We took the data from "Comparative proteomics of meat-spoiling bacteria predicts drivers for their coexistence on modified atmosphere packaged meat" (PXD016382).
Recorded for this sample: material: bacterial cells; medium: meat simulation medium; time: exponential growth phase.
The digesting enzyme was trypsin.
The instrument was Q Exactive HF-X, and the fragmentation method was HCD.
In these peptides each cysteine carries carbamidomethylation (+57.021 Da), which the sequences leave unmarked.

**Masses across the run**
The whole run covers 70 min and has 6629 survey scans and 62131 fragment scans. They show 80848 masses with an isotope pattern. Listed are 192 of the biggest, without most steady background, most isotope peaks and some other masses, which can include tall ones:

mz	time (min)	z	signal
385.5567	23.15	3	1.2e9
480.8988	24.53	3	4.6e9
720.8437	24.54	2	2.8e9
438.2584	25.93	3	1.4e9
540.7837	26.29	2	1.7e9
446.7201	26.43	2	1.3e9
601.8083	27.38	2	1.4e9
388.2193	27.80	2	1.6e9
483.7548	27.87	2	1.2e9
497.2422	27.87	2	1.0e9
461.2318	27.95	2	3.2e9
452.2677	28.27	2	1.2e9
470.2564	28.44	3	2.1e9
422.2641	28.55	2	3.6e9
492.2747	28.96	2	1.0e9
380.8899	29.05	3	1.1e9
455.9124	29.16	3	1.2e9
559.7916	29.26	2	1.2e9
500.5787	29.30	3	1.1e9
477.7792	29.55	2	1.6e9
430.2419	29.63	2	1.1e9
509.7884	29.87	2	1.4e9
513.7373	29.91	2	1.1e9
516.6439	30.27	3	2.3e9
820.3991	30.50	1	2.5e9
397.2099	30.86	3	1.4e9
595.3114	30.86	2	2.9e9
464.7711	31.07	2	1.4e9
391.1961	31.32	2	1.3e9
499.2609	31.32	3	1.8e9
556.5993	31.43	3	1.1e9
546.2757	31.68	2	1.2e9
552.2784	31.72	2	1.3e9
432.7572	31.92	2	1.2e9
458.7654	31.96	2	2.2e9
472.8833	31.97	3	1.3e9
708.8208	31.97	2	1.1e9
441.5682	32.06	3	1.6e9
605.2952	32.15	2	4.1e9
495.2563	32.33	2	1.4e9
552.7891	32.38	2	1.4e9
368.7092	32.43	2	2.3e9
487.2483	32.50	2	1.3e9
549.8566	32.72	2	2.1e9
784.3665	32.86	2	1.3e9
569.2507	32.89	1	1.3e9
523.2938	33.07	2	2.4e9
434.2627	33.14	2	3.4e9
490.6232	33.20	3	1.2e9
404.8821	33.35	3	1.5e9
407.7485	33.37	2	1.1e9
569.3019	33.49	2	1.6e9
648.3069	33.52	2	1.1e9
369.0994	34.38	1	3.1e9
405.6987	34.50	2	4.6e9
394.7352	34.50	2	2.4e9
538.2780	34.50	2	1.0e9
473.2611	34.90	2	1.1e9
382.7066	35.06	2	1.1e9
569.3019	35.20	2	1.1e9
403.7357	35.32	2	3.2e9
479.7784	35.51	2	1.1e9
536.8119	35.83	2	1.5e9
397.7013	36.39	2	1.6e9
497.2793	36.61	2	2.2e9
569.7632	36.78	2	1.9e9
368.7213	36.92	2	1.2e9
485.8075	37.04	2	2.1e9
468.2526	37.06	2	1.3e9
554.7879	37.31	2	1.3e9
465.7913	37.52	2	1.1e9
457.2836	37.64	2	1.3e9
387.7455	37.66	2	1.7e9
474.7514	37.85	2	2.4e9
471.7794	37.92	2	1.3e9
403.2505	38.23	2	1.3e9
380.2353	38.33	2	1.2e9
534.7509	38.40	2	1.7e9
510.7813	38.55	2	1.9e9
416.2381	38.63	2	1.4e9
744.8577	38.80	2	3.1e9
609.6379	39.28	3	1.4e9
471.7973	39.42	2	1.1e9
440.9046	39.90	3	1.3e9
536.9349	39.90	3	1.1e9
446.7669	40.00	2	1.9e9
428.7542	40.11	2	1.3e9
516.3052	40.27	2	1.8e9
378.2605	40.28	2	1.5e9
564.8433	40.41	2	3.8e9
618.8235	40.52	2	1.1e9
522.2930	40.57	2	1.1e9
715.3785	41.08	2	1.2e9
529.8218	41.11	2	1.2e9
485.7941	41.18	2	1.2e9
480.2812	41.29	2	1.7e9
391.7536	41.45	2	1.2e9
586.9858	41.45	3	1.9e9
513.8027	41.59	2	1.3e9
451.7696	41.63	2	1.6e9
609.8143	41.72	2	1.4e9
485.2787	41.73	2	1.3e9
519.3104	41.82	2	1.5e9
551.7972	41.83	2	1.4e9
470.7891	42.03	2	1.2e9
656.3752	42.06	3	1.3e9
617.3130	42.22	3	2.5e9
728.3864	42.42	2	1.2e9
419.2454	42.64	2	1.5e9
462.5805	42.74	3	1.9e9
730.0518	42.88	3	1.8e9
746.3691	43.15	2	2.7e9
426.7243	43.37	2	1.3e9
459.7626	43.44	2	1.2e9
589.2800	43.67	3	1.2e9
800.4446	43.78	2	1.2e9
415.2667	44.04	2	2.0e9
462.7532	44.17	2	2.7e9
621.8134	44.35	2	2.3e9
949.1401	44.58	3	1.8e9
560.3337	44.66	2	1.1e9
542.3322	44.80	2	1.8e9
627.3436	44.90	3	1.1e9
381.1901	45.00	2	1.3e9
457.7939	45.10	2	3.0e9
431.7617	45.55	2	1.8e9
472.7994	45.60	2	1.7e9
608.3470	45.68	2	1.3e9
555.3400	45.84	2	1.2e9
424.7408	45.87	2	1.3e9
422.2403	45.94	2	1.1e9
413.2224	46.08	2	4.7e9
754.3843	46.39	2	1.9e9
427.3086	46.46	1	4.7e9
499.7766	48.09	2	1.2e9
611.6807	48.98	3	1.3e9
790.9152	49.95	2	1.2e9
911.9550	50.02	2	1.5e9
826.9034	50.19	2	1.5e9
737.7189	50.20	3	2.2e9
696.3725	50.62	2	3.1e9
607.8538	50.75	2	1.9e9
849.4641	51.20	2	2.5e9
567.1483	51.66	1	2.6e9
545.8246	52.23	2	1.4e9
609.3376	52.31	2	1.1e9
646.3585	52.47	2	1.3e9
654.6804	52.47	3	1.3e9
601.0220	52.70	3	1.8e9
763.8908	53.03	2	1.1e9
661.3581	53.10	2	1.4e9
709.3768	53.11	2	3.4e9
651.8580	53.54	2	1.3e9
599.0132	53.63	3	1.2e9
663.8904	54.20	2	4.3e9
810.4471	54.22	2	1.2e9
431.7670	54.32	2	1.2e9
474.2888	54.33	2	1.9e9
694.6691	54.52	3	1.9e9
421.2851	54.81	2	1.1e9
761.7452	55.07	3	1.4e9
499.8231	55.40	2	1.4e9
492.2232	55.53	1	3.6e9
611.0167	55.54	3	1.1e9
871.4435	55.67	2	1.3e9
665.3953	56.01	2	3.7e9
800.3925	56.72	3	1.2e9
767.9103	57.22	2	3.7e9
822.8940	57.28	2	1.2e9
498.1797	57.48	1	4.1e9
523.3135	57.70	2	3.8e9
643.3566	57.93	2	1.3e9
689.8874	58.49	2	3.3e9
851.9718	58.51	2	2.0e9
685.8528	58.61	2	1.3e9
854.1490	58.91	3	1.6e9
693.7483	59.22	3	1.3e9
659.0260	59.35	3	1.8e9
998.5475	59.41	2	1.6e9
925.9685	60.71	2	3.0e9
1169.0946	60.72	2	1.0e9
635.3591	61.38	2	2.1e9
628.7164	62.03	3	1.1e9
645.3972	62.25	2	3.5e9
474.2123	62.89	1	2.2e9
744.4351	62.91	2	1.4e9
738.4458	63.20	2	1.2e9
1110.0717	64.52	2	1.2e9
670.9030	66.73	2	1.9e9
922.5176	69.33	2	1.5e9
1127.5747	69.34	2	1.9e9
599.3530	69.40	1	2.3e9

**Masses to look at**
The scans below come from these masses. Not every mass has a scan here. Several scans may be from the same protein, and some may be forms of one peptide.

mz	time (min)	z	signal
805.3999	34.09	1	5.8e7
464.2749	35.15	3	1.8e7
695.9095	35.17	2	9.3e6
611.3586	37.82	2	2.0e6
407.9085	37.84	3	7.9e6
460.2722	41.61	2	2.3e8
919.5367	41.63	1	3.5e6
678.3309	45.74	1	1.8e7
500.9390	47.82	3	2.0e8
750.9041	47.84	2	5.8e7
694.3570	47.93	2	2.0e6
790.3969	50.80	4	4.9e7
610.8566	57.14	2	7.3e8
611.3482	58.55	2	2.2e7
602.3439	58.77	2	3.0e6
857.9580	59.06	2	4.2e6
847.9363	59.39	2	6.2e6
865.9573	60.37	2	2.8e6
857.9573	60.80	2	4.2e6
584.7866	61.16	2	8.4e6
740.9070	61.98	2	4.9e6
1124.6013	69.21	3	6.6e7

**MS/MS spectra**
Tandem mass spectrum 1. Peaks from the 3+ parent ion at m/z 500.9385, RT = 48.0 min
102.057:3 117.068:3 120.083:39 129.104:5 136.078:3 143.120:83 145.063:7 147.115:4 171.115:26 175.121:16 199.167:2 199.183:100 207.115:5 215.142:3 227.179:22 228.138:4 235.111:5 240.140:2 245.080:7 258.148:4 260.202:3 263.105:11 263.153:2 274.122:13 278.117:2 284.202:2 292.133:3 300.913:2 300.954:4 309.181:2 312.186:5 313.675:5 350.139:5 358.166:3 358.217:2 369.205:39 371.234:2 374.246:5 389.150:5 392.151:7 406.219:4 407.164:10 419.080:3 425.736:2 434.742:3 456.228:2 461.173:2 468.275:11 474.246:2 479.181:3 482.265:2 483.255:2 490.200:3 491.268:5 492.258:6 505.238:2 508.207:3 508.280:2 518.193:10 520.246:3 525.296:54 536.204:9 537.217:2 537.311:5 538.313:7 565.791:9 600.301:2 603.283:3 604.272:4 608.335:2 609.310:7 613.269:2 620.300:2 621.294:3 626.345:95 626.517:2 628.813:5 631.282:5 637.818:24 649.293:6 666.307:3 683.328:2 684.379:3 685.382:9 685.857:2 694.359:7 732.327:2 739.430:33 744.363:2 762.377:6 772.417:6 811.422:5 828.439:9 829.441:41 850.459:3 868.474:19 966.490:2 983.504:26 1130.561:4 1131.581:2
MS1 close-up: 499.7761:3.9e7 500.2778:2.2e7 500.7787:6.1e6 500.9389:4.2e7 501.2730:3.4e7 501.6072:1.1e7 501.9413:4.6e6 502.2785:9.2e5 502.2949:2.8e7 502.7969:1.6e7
Best candidate: IIGSFDEITGVGHR, 99%
Annotation:
mz,ion
102.06,immonium E
117.07,int GS-CO
120.08,immonium F
143.12,int IG-CO
145.06,int GS
171.12,int IG
175.12,y1
199.18,a2
207.12,int SF-CO
215.14,int IT
227.18,b2
235.11,int SF
245.08,int DE
258.15,int IGS
263.11,int FD
263.15,y5++
274.12,int GSF-H2O
284.20,b3
292.13,int GSF
312.19,y2
313.68,y6++
350.14,int SFD
358.17,int DEI
369.21,y3
371.23,b4
392.15,int FDE
407.16,int GSFD
425.74,y8-H2O++
434.74,y8++
468.28,y4
479.18,int SFDE
483.26,y9-H2O++
492.26,y9++
505.24,int FDEI
525.30,y5
565.79,y10++
600.30,y11-H2O++
608.34,y6-H2O
609.31,y11++
626.35,y6
628.81,y12-H2O++
637.82,y12++
694.36,y13++
739.43,y7
744.36,b7-H2O
762.38,b7
850.46,y8-H2O
868.47,y8
983.50,y9

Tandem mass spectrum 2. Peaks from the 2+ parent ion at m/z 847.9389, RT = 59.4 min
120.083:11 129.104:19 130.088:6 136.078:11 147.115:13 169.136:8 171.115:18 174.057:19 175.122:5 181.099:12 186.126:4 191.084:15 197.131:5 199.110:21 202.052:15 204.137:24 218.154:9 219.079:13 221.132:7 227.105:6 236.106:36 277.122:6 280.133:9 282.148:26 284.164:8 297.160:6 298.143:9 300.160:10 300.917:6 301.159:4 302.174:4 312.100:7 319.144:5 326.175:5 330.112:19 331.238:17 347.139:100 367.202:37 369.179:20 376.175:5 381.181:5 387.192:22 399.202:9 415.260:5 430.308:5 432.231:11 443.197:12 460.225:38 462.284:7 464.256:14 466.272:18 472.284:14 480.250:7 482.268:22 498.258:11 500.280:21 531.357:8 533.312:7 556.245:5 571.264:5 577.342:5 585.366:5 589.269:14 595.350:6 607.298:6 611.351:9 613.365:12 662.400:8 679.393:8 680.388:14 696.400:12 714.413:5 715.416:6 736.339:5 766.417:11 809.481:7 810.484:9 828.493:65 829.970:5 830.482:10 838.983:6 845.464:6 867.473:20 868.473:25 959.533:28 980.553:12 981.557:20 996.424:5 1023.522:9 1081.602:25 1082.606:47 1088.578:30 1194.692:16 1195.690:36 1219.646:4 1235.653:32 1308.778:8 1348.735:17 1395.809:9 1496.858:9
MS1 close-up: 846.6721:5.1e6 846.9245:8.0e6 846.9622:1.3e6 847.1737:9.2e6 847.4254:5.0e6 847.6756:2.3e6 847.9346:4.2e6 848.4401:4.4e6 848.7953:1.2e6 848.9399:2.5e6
Best candidate: W[+31.9898]QLFEMPAETVIAK, 90%
Annotation:
mz,ion
120.08,immonium F
129.10,y1-H2O
130.09,y1-NH3
147.12,y1
191.08,a1
218.15,y2
280.13,int PAE-H2O
298.14,int PAE
319.14,a2
330.11,b2-NH3
331.24,y3
347.14,b2
430.31,y4
432.23,a3
443.20,b3-NH3
460.23,b3
498.26,int PAETV
531.36,y5
607.30,b4
611.35,int PAETVI
714.41,y7-NH3
736.34,b5
810.48,y8-H2O
828.49,y8
959.53,y9
1088.58,y10
1235.65,y11
1348.74,y12

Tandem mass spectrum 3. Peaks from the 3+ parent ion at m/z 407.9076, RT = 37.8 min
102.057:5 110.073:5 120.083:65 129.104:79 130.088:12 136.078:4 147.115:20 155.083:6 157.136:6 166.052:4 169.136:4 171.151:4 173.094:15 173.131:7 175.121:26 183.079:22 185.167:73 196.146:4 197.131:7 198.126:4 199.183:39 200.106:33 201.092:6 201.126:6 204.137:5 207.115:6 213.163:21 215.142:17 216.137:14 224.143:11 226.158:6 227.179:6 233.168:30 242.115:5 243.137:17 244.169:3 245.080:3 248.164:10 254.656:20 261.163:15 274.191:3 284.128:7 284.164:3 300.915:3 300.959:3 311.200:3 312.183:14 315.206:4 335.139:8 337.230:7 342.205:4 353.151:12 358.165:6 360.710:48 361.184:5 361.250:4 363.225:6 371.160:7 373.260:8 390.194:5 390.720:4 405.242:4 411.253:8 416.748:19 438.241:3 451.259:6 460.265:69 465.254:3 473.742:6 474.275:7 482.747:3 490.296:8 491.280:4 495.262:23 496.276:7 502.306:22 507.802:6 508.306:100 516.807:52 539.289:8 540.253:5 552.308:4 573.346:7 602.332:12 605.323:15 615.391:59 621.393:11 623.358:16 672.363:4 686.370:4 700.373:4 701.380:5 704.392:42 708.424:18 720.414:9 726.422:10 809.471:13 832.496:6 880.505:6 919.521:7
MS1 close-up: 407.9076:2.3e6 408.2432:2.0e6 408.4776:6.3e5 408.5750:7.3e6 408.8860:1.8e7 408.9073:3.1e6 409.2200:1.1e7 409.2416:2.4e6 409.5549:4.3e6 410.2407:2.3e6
Best candidate: IGLNDSIFTIK at M+1, 98%
Annotation:
mz,ion
120.08,immonium F
130.09,y1-NH3
147.12,y1
254.66,y4++
311.20,y5++
361.25,y3
490.30,y4-H2O
491.28,y4-NH3
495.26,b5-H2O
508.31,y4
621.39,y5
708.42,y6

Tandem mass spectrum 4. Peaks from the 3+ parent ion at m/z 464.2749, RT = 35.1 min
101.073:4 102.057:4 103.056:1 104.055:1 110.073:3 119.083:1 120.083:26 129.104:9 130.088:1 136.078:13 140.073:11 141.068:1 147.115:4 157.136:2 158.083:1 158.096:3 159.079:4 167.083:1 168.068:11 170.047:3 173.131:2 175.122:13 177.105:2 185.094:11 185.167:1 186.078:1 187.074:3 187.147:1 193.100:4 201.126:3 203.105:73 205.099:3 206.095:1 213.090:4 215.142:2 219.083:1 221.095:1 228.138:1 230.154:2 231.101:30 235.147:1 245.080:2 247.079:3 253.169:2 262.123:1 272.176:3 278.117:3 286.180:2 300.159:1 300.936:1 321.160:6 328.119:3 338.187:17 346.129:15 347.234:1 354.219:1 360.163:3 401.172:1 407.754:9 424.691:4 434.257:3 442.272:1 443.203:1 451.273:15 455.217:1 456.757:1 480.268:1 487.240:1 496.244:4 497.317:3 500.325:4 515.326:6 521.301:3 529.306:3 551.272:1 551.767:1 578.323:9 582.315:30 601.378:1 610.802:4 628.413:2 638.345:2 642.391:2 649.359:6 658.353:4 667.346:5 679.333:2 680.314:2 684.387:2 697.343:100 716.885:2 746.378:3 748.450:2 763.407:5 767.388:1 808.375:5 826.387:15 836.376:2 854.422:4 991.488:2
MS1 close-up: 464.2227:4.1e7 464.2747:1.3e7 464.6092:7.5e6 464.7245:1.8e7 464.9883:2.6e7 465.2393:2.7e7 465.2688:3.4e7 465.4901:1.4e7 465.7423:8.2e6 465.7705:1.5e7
Best candidate: TKTIAINAGSSSLK, 90%
Annotation:
mz,ion
129.10,y1-H2O
130.09,y1-NH3
147.12,y1
230.15,b2
347.23,y3
497.32,b5-H2O
515.33,b5
521.30,y5
578.32,y6
628.41,b6
649.36,y7
746.38,y8-NH3
763.41,y8
Likely interfering peptide: TEDMIYR, charge 2, m/z 464.22; its peaks: y1 175.12, b2 231.10, y2 338.19, b3 346.13, y3 451.27, y4 582.32, y5 697.34, y6 826.39

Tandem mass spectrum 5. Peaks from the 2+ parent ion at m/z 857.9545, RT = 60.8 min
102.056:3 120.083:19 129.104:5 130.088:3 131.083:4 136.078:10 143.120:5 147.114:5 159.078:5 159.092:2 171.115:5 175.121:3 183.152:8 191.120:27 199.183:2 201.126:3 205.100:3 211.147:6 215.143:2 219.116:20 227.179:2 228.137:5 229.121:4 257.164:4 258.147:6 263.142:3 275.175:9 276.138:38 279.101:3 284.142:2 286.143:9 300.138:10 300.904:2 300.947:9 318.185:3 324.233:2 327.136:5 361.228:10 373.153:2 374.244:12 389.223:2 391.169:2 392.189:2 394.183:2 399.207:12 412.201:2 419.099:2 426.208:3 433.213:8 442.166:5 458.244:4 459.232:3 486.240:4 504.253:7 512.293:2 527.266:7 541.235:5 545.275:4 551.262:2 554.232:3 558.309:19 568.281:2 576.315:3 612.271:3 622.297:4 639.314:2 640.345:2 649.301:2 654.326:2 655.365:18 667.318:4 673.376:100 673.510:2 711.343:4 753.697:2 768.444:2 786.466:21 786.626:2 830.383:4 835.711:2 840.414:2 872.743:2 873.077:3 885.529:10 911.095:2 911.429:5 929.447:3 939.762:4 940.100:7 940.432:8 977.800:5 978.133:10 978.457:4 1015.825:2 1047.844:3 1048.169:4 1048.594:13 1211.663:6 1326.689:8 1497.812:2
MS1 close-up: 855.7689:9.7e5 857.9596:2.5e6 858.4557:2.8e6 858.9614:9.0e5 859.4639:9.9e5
Best candidate: AFGLDYYVIPW[+15.9949]VQK, 75%
Annotation:
mz,ion
120.08,immonium F
129.10,y1-H2O
130.09,y1-NH3
136.08,immonium Y
143.12,int GL-CO
147.11,y1
159.09,immonium W
171.12,int GL
183.15,int IP-CO
191.12,a2
201.13,int LD-CO
205.10,int FG
211.15,int IP
219.12,b2
228.14,int VQ
229.12,int LD
257.16,y2-H2O
258.15,y2-NH3
263.14,int YV
275.18,y2
276.14,b3
279.10,int DY
286.14,int GLD
300.14,int PW[+15.9949]
318.19,int FGL
327.14,int YY
361.23,a4
374.24,y3
389.22,b4
392.19,int LDY
399.21,int PW[+15.9949]V
426.21,int YYV
433.21,int FGLD
442.17,int DYY
486.24,b5-H2O
504.25,b5
512.29,int VIPW[+15.9949]
527.27,int PW[+15.9949]VQ
541.24,int DYYV
558.31,y4-H2O
576.32,y4
649.30,b6-H2O
667.32,b6
673.38,y5
786.47,y6
830.38,b7
885.53,y7
929.45,b8
1048.59,y8
1211.66,y9
1326.69,y10

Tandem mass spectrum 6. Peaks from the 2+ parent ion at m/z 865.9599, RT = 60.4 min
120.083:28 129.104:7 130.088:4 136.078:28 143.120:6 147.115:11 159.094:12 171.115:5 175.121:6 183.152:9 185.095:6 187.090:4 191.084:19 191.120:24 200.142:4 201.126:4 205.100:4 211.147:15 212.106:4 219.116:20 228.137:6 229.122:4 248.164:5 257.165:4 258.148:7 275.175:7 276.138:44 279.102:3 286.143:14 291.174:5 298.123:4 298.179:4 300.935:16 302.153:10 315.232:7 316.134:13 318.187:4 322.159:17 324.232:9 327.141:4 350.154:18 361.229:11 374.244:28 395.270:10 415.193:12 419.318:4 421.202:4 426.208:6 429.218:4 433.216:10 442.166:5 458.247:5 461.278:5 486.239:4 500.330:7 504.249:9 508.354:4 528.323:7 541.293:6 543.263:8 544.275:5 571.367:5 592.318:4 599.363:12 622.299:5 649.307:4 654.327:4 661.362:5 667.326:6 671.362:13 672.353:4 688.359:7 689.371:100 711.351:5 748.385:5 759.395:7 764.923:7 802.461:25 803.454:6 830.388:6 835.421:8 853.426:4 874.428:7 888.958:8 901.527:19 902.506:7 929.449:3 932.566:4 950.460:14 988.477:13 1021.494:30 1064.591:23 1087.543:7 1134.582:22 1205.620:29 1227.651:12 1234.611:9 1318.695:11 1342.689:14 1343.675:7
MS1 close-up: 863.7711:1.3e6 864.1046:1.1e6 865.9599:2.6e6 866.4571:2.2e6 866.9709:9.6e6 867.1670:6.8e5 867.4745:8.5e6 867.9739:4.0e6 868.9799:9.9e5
Best candidate: AFGLDYYVIPW[+31.9898]VQK, 90%
Annotation:
mz,ion
120.08,immonium F
129.10,y1-H2O
130.09,y1-NH3
136.08,immonium Y
143.12,int GL-CO
147.12,y1
159.09,immonium W
171.12,int GL
183.15,int IP-CO
191.12,a2
200.14,int VQ-CO
201.13,int LD-CO
205.10,int FG
211.15,int IP
219.12,b2
228.14,int VQ
229.12,int LD
257.17,y2-H2O
258.15,y2-NH3
275.18,y2
276.14,b3
279.10,int DY
286.14,int GLD
316.13,int PW[+31.9898]
318.19,int FGL
327.14,int YY
374.24,y3
426.21,int YYV
429.22,int IPW[+31.9898]
433.22,int FGLD
442.17,int DYY
486.24,b5-H2O
504.25,b5
543.26,int PW[+31.9898]VQ
592.32,y4
649.31,b6-H2O
667.33,b6
672.35,y5-NH3
689.37,y5
748.39,y12-NH3++
802.46,y6
830.39,b7
901.53,y7
929.45,b8
1064.59,y8
1227.65,y9
1342.69,y10

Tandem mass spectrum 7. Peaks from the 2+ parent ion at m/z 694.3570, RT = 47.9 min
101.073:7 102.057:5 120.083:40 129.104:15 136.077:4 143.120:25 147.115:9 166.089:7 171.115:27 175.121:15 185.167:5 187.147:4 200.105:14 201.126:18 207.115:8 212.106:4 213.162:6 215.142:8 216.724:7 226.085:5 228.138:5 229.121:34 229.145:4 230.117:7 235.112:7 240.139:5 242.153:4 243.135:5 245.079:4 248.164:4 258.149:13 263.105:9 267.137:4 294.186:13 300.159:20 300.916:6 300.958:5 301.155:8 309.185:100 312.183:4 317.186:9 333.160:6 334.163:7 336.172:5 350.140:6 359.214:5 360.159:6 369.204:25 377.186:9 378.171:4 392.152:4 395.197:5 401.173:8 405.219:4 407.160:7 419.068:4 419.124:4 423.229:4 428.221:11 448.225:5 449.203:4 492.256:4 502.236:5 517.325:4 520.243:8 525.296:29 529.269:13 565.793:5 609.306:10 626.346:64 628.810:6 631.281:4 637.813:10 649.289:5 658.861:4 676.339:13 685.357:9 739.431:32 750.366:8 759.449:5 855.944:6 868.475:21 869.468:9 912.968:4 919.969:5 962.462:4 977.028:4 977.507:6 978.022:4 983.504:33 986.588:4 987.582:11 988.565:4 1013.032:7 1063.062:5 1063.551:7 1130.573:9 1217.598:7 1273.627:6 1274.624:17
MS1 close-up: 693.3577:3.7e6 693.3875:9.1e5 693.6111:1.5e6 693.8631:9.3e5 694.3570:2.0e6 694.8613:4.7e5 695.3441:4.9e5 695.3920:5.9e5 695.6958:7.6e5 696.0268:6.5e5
Relative to scan 1, this peptide measures about 113.09 Da lighter. Shared peaks include scan 1's y6, y7, y8, y9, y9++, y10++, y11++ and y12++. Moved by the same mass: scan 1's b7 to 649.29 (b6 here).
Best candidate: IGSFDEITGVGHR, 99%
Annotation:
mz,ion
102.06,immonium E
120.08,immonium F
143.12,a2
171.12,b2
175.12,y1
187.15,int IT-CO
207.12,int SF-CO
215.14,int IT
235.11,int SF
240.14,b3-H2O
243.14,int EI
245.08,int DE
258.15,b3
263.11,int FD
312.18,y2
350.14,int SFD
369.20,y3
392.15,int FDE
405.22,b4
407.16,int GSFD
492.26,y9++
502.24,b5-H2O
520.24,b5
525.30,y5
565.79,y10++
609.31,y11++
626.35,y6
628.81,y12-H2O++
631.28,b6-H2O
637.81,y12++
649.29,b6
685.36,precursor-H2O++
739.43,y7
868.48,y8
983.50,y9
1130.57,y10
1217.60,y11
1274.62,y12

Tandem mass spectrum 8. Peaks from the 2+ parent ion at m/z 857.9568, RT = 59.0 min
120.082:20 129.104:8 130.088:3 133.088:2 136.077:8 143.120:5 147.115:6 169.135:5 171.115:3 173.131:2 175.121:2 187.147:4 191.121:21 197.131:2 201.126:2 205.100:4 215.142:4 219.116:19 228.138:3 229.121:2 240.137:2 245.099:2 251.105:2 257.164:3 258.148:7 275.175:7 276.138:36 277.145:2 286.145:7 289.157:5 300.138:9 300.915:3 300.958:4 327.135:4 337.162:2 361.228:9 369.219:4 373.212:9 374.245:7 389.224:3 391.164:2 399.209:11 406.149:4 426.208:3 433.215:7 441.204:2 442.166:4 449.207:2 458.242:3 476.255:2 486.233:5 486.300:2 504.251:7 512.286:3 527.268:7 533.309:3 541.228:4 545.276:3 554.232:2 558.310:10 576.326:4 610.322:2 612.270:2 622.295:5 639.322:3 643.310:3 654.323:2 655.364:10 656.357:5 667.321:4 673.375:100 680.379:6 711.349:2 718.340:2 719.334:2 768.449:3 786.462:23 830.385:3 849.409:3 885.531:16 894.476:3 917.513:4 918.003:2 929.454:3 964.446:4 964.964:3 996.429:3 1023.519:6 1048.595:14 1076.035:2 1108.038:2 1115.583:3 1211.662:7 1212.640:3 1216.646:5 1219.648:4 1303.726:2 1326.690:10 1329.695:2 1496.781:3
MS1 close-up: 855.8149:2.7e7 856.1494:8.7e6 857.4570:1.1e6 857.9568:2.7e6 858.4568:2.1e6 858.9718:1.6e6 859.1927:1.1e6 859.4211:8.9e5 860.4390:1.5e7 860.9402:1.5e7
Against scan 6, the neutral mass is about 16.01 Da lighter. Recurring here: that scan's b3, b5, b6, b7, b8, y1, y2 and y3. Shifted by that mass: scan 6's y5 to 673.38, y6 to 786.46, y7 to 885.53, y8 to 1048.60, y9 to 1211.66.
Best candidate: AFGLDYYVIPW[+15.9949]VQK, 75%
Annotation:
mz,ion
120.08,immonium F
129.10,y1-H2O
130.09,y1-NH3
136.08,immonium Y
143.12,int GL-CO
147.12,y1
171.12,int GL
191.12,a2
201.13,int LD-CO
205.10,int FG
219.12,b2
228.14,int VQ
229.12,int LD
257.16,y2-H2O
258.15,y2-NH3
275.18,y2
276.14,b3
286.15,int GLD
300.14,int PW[+15.9949]
327.14,int YY
361.23,a4
374.25,y3
389.22,b4
399.21,int PW[+15.9949]V
426.21,int YYV
433.22,int FGLD
442.17,int DYY
449.21,int GLDY
476.26,a5
504.25,b5
527.27,int PW[+15.9949]VQ
558.31,y4-H2O
576.33,y4
639.32,a6
667.32,b6
673.38,y5
786.46,y6
830.39,b7
885.53,y7
929.45,b8
1048.60,y8
1211.66,y9
1326.69,y10

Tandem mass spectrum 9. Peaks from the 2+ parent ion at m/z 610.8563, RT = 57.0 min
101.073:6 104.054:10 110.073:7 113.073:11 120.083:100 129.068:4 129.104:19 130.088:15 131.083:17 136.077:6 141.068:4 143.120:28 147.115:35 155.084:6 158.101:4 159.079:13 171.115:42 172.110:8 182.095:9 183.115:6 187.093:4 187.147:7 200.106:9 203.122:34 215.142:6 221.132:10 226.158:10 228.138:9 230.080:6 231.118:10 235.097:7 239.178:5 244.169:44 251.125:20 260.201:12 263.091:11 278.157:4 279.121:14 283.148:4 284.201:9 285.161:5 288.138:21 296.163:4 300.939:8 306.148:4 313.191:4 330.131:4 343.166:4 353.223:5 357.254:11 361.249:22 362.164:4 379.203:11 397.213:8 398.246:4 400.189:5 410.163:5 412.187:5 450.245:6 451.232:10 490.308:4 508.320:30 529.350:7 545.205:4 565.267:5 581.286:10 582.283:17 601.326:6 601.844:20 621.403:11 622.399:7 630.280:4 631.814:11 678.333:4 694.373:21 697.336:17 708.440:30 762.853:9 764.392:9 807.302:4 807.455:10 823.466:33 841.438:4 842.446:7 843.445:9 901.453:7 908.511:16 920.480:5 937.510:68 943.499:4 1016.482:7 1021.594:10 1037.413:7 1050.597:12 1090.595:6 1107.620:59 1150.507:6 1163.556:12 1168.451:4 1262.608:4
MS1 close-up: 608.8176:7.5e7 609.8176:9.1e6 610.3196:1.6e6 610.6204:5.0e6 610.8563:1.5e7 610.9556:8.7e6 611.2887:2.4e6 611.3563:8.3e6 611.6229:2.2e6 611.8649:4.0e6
Best candidate: IGLNDSIFTIK, 99%
Annotation:
mz,ion
120.08,immonium F
129.10,y1-H2O
130.09,y1-NH3
143.12,a2
147.12,y1
171.12,b2
187.15,int TI-CO
215.14,int TI
228.14,int LN
230.08,int ND
260.20,y2
284.20,b3
285.16,int GLN
343.17,int LND
361.25,y3
398.25,b4
400.19,int GLND
490.31,y4-H2O
508.32,y4
621.40,y5
708.44,y6
823.47,y7
842.45,b8-H2O
920.48,y8-NH3
937.51,y8
943.50,b9-H2O
1050.60,y9
1090.60,y10-NH3
1107.62,y10
Likely interfering peptide: QAITLLMATMK, charge 2, m/z 610.85; its peaks: b2 200.11, y2 278.16, b3 313.19, y3 379.20, y4 450.25, y5 581.29, y6 694.37, y7 807.46, y8 908.51, y9 1021.59

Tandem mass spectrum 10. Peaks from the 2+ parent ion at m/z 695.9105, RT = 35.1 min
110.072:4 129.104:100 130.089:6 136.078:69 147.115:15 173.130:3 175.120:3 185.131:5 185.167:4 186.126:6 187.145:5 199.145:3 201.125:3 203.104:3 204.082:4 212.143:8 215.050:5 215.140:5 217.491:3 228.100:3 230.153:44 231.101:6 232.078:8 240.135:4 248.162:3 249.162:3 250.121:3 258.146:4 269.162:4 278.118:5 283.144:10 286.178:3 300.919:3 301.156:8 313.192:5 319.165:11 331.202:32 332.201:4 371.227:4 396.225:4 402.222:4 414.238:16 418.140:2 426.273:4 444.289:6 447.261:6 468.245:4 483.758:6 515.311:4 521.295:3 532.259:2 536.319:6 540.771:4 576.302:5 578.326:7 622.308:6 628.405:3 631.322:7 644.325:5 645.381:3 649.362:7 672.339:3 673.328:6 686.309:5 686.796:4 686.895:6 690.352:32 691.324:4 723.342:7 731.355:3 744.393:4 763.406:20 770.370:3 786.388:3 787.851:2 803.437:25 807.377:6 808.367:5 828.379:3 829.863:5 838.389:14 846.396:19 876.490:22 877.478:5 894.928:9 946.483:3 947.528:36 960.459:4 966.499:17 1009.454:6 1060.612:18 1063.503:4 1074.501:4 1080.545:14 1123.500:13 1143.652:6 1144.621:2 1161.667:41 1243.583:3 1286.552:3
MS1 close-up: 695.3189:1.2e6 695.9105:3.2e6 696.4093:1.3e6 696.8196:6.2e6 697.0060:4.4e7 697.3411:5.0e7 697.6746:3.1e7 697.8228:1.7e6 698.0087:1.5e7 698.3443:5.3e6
The same neutral mass as scan 4, at another charge and at about the same time. Recurring here: that scan's b2, b6, y1, y5, y6, y7 and y8.
Best candidate: TKTIAINAGSSSLK, 99%
Annotation:
mz,ion
129.10,y1-H2O
130.09,y1-NH3
147.12,y1
212.14,b2-H2O
230.15,b2
286.18,int TIA
313.19,b3-H2O
331.20,b3
426.27,b4-H2O
444.29,b4
521.30,y5
578.33,y6
628.41,b6
645.38,y13++
649.36,y7
686.90,precursor-H2O++
763.41,y8
876.49,y9
947.53,y10
1060.61,y11
1143.65,y12-H2O
1144.62,y12-NH3
1161.67,y12

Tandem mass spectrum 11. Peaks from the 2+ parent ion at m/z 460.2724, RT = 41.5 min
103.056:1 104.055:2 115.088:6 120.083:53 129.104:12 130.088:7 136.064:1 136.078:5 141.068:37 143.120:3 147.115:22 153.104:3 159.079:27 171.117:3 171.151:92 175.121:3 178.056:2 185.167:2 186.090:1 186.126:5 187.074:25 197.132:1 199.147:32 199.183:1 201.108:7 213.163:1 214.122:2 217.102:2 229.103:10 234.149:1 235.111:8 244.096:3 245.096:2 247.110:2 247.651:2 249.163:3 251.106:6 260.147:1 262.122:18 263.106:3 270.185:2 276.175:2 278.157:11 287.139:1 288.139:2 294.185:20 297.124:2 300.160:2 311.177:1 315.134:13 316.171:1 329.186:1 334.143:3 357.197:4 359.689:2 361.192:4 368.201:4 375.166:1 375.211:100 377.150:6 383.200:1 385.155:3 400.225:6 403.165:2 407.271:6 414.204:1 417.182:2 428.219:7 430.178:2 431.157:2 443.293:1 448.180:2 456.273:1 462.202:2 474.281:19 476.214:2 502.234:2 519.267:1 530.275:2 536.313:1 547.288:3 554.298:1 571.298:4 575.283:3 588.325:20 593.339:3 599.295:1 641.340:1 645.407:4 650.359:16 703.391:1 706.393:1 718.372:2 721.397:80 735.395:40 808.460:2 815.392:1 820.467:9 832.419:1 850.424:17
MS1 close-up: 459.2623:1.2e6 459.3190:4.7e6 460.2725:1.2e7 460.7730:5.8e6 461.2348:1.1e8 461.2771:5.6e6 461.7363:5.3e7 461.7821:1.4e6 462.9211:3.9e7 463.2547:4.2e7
Best candidate: VVAGGEIFK, 99%
Annotation:
mz,ion
120.08,immonium F
129.10,y1-H2O
130.09,y1-NH3
147.12,y1
171.15,a2
186.09,int AGG
199.15,b2
244.10,int GGE
260.15,y4-NH3++
270.19,b3
276.18,y2-H2O
294.19,y2
300.16,int GEI
315.13,int AGGE
407.27,y3
536.31,y4
593.34,y5
650.36,y6
703.39,y7-H2O
721.40,y7
820.47,y8
Likely interfering peptide: ADFNVPMK, charge 2, m/z 461.24; its peaks: b2 187.07, y2 278.16, b3 334.14, y3 375.21, y4 474.28, y5 588.33, y6 735.40, y7 850.42

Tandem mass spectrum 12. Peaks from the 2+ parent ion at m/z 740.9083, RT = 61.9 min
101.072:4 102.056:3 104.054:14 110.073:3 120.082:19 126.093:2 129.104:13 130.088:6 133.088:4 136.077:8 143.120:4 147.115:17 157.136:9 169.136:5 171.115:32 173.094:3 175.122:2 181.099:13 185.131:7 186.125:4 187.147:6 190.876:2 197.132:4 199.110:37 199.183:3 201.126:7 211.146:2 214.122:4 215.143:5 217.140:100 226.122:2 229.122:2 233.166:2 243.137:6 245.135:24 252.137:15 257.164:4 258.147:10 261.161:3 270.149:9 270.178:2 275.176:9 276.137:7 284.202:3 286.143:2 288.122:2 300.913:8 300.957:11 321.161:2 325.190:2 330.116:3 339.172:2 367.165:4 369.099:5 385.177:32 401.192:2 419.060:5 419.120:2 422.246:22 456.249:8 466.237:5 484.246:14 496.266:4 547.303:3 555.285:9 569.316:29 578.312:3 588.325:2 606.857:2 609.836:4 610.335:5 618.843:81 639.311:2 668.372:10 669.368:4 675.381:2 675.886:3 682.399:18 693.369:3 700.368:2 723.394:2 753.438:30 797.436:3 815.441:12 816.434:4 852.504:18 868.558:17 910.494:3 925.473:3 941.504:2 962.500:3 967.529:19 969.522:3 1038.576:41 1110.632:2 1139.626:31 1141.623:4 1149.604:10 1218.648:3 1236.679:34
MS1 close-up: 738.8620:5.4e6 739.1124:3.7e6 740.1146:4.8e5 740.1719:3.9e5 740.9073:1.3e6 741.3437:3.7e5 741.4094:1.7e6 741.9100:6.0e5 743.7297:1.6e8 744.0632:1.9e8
Best candidate: MLPTADVALFFQK, 99%
Annotation:
mz,ion
101.07,immonium Q
104.05,immonium M
120.08,immonium F
129.10,y1-H2O
130.09,y1-NH3
143.12,int VA-CO
147.12,y1
157.14,int AL-CO
171.12,int VA
173.09,int TA
181.10,int PT-H2O
185.13,int AL
199.11,int PT
211.15,int LP
217.14,a2
233.17,int LF-CO
245.14,b2
252.14,int PTA-H2O
257.16,y2-H2O
258.15,y2-NH3
261.16,int LF
270.15,int PTA
275.18,y2
276.14,int FQ
284.20,int VAL
286.14,int ADV
288.12,int TAD
385.18,int PTAD
422.25,y3
484.25,int PTADV
496.27,b5-H2O
555.29,int PTADVA
569.32,y4
609.84,y11-H2O++
610.34,y11-NH3++
618.84,y11++
675.38,y12++
675.89,y12++ 13C
682.40,y5
753.44,y6
852.50,y7
967.53,y8
1038.58,y9
1139.63,y10
1236.68,y11

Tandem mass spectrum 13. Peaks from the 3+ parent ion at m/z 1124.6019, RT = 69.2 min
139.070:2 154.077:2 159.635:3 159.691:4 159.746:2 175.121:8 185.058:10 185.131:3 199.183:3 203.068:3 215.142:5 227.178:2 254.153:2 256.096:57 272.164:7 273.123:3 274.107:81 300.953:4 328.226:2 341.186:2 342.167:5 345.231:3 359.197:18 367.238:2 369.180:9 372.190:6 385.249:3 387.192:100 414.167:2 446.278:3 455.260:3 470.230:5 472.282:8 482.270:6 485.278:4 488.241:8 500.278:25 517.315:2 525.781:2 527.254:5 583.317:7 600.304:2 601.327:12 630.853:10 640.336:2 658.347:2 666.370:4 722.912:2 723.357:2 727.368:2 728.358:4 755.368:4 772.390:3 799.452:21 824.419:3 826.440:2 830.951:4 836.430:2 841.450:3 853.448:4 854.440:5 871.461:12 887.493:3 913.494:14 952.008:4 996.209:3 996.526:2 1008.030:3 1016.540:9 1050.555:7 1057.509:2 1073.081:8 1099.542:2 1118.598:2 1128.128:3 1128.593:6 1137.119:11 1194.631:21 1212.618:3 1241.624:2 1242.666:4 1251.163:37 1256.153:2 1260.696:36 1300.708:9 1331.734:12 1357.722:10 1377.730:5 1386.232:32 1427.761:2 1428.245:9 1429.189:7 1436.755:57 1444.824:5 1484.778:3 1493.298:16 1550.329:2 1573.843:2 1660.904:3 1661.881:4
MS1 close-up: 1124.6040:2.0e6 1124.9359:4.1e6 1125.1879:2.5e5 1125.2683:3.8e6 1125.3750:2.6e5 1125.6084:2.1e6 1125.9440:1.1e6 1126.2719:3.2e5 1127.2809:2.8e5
Best candidate: DSALITGNVLDQIEELSELAPLHNPANATGIR, 99%
Annotation:
mz,ion
175.12,y1
185.06,b2-H2O
185.13,int AL
199.18,int LI-CO
203.07,b2
215.14,int IT
227.18,int LI
254.15,int SAL-H2O
256.10,b3-H2O
272.16,int SAL
273.12,int TGN
274.11,b3
328.23,int LIT
345.23,y3
359.20,a4
369.18,b4-H2O
372.19,int TGNV
385.25,int SALI
387.19,b4
446.28,y4
472.28,a5
482.27,b5-H2O
500.28,b5
517.32,y5
525.78,y10++
583.32,b6-H2O
601.33,b6
630.85,y12++
640.34,b7-H2O
658.35,b7
666.37,y13++
722.91,y14++
755.37,b8-NH3
772.39,b8
799.45,y8
830.95,y16++
853.45,b9-H2O
854.44,b9-NH3
871.46,b9
887.49,y17++
913.49,y9
952.01,y18++
1008.03,y19-NH3++
1016.54,y19++
1050.56,y10
1073.08,y20++
1118.60,precursor-H2O+++
1128.59,y21-NH3++
1137.12,y21++
1194.63,y22++
1251.16,y23++
1260.70,y12
1300.71,y24++
1331.73,y13
1357.72,y25++
1377.73,y26-NH3++
1386.23,y26++
1427.76,y27-H2O++
1428.25,b27++
1436.76,y27++
1444.82,y14
1484.78,y28-NH3++
1493.30,y28++
1573.84,y15
1660.90,y16

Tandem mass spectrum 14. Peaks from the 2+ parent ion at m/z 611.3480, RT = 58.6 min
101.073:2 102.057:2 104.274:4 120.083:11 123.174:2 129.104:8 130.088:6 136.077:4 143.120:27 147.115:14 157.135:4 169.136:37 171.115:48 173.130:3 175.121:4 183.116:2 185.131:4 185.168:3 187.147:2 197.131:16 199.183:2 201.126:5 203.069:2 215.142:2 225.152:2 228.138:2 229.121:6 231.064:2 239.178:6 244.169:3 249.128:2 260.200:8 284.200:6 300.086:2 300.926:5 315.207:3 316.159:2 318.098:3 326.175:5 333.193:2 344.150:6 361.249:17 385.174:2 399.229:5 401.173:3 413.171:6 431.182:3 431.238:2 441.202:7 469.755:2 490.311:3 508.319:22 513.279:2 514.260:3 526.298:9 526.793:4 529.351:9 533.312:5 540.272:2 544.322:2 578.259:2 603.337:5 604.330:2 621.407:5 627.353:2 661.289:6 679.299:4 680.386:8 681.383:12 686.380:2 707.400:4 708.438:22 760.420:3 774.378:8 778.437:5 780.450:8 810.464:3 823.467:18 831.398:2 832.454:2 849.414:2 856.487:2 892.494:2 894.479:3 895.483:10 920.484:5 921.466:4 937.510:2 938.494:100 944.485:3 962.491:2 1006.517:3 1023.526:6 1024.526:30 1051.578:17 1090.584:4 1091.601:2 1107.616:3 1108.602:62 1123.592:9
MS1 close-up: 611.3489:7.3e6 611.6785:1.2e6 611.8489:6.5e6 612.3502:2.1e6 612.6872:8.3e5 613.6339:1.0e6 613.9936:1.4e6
Compared with scan 9, this peptide measures about 0.98 Da heavier. Shared peaks include scan 9's b3, y1, y2, y3, y4, y5, y6 and y7. Moved by the same mass: that scan's b4 to 399.23, y8 to 938.49, y9 to 1051.58, y10 to 1108.60.
Best candidate: IGLN[+0.9840]DSIFTIK, 99%
Annotation:
mz,ion
120.08,immonium F
129.10,y1-H2O
130.09,y1-NH3
143.12,a2
147.12,y1
171.12,b2
173.13,int SI-CO
183.12,int SI-H2O
187.15,int TI-CO
197.13,int TI-H2O
201.13,int SI
203.07,int DS
215.14,int TI
229.12,int LN[+0.9840]
231.06,int N[+0.9840]D
249.13,int FT
260.20,y2
284.20,b3
300.09,int N[+0.9840]DS-H2O
318.10,int N[+0.9840]DS
344.15,int LN[+0.9840]D
361.25,y3
399.23,b4
401.17,int GLN[+0.9840]D
431.18,int LN[+0.9840]DS
469.76,y8++
490.31,y4-H2O
508.32,y4
514.26,b5
526.30,y9++
621.41,y5
708.44,y6
823.47,y7
920.48,y8-H2O
921.47,y8-NH3
938.49,y8
944.49,b9-H2O
962.49,b9
1051.58,y9
1090.58,y10-H2O
1108.60,y10

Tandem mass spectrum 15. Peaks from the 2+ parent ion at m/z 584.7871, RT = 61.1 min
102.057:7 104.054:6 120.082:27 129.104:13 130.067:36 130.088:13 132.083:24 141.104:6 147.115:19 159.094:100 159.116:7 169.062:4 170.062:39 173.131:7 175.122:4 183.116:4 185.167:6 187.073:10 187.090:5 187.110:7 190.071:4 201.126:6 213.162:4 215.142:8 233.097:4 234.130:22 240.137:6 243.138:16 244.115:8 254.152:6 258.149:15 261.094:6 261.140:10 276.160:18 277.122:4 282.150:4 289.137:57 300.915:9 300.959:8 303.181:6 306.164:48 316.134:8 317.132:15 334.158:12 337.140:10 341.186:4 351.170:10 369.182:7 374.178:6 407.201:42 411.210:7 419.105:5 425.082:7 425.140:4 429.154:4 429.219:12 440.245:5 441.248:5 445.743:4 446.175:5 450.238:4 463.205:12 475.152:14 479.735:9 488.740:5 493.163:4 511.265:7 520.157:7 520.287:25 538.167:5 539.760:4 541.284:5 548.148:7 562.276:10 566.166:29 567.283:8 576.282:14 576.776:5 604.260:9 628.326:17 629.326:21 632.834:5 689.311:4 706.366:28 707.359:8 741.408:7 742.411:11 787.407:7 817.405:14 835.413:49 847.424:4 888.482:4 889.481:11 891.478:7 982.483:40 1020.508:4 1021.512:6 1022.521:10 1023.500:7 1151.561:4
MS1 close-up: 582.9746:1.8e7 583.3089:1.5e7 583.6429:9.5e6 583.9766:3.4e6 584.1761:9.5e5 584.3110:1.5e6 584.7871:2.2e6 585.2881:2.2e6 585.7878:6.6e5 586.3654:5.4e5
Best candidate: WFEWLMEK, 99%
Annotation:
mz,ion
102.06,immonium E
104.05,immonium M
120.08,immonium F
129.10,y1-H2O
130.09,y1-NH3
147.12,y1
159.09,immonium W
258.15,y2-H2O
276.16,y2
306.16,a2
334.16,b2
374.18,int LME
407.20,y3
411.21,int EWL-H2O
429.22,int EWL
463.21,b3
520.29,y4
706.37,y5
817.41,y6-H2O
835.41,y6
982.48,y7

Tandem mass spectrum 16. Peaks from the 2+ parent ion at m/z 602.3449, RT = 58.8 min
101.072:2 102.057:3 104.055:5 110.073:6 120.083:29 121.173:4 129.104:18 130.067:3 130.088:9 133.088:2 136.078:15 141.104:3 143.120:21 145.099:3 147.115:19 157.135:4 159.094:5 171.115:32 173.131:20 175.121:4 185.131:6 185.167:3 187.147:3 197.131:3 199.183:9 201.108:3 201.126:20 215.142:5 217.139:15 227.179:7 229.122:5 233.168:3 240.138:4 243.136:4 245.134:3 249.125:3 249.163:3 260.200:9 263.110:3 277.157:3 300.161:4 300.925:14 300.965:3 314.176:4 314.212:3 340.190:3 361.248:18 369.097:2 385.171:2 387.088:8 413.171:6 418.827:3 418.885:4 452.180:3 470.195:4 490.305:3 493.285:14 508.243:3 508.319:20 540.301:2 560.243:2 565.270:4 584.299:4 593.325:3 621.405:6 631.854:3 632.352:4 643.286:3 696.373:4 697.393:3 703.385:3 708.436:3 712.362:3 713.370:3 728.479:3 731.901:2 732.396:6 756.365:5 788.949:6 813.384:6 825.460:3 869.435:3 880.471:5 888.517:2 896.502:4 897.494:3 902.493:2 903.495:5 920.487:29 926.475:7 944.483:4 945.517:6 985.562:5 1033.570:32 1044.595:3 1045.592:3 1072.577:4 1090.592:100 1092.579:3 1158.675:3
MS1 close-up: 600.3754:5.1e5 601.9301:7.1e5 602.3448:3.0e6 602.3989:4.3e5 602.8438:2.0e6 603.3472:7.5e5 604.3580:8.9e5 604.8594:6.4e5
Against scan 9, this peptide measures about 17.02 Da lighter. The peaks in common include scan 9's b2, y1, y2, y3, y4, y5 and y6. Moved by the same mass: that scan's y8 to 920.49, y9 to 1033.57, y10 to 1090.59.
Best candidate: IGLN[-17.0265]DSIFTIK, 75%
Annotation:
mz,ion
120.08,immonium F
129.10,y1-H2O
130.09,y1-NH3
143.12,a2
147.12,y1
171.12,b2
173.13,int SI-CO
187.15,int TI-CO
197.13,int TI-H2O
201.13,int SI
215.14,int TI
249.13,int FT
260.20,y2
361.25,y3
413.17,int LN[-17.0265]DS
490.31,y4-H2O
508.32,y4
565.27,b6-H2O
621.41,y5
708.44,y6
920.49,y8
926.48,b9-H2O
944.48,b9
1033.57,y9
1072.58,y10-H2O
1090.59,y10

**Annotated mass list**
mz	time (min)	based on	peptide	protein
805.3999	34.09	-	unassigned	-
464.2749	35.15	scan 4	TKTIAINAGSSSLK	ackA
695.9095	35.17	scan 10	TKTIAINAGSSSLK	ackA
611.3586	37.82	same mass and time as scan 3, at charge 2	IGLNDSIFTIK at M+1	ackA
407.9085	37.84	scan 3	IGLNDSIFTIK at M+1	ackA
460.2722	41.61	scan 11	VVAGGEIFK	ackA
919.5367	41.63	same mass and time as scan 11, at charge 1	VVAGGEIFK	ackA
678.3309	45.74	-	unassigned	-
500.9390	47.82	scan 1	IIGSFDEITGVGHR	ackA
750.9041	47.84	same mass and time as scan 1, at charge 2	IIGSFDEITGVGHR	ackA
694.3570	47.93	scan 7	IGSFDEITGVGHR	ackA
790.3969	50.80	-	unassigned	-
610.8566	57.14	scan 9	IGLNDSIFTIK	ackA
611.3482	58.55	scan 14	IGLN[+0.9840]DSIFTIK	ackA
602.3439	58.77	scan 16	IGLN[-17.0265]DSIFTIK (uncertain)	ackA, if the peptide is right
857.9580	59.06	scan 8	AFGLDYYVIPW[+15.9949]VQK (uncertain)	NADH:ubiquinone reductase (non-electrogenic) (A0AAW9KBH1), if the peptide is right
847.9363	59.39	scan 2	W[+31.9898]QLFEMPAETVIAK	ackA
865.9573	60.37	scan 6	AFGLDYYVIPW[+31.9898]VQK	NADH:ubiquinone reductase (non-electrogenic) (A0AAW9KBH1)
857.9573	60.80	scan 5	AFGLDYYVIPW[+15.9949]VQK (uncertain)	NADH:ubiquinone reductase (non-electrogenic) (A0AAW9KBH1), if the peptide is right
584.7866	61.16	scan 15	WFEWLMEK	NADH:ubiquinone reductase (non-electrogenic) (A0AAW9KBH1)
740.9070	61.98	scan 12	MLPTADVALFFQK	NADH:ubiquinone reductase (non-electrogenic) (A0AAW9KBH1)
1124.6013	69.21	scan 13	DSALITGNVLDQIEELSELAPLHNPANATGIR	ackA

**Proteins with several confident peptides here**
- Scans 1, 2, 3, 4, 7, 9, 10, 11, 13 and 14: 7 peptides of Acetate kinase (ackA, A0AAW9K028). These scans cover residues 2-29, 35-45 and 77-131 of its 396 residues. Scan 16 may belong here too.
- Scans 6, 12 and 15: 3 peptides of NADH:ubiquinone reductase (non-electrogenic) (RAK27_12665, A0AAW9KBH1). These scans cover residues 510-530 and 590-603 of its 620 residues. Scans 5 and 8 may belong here too.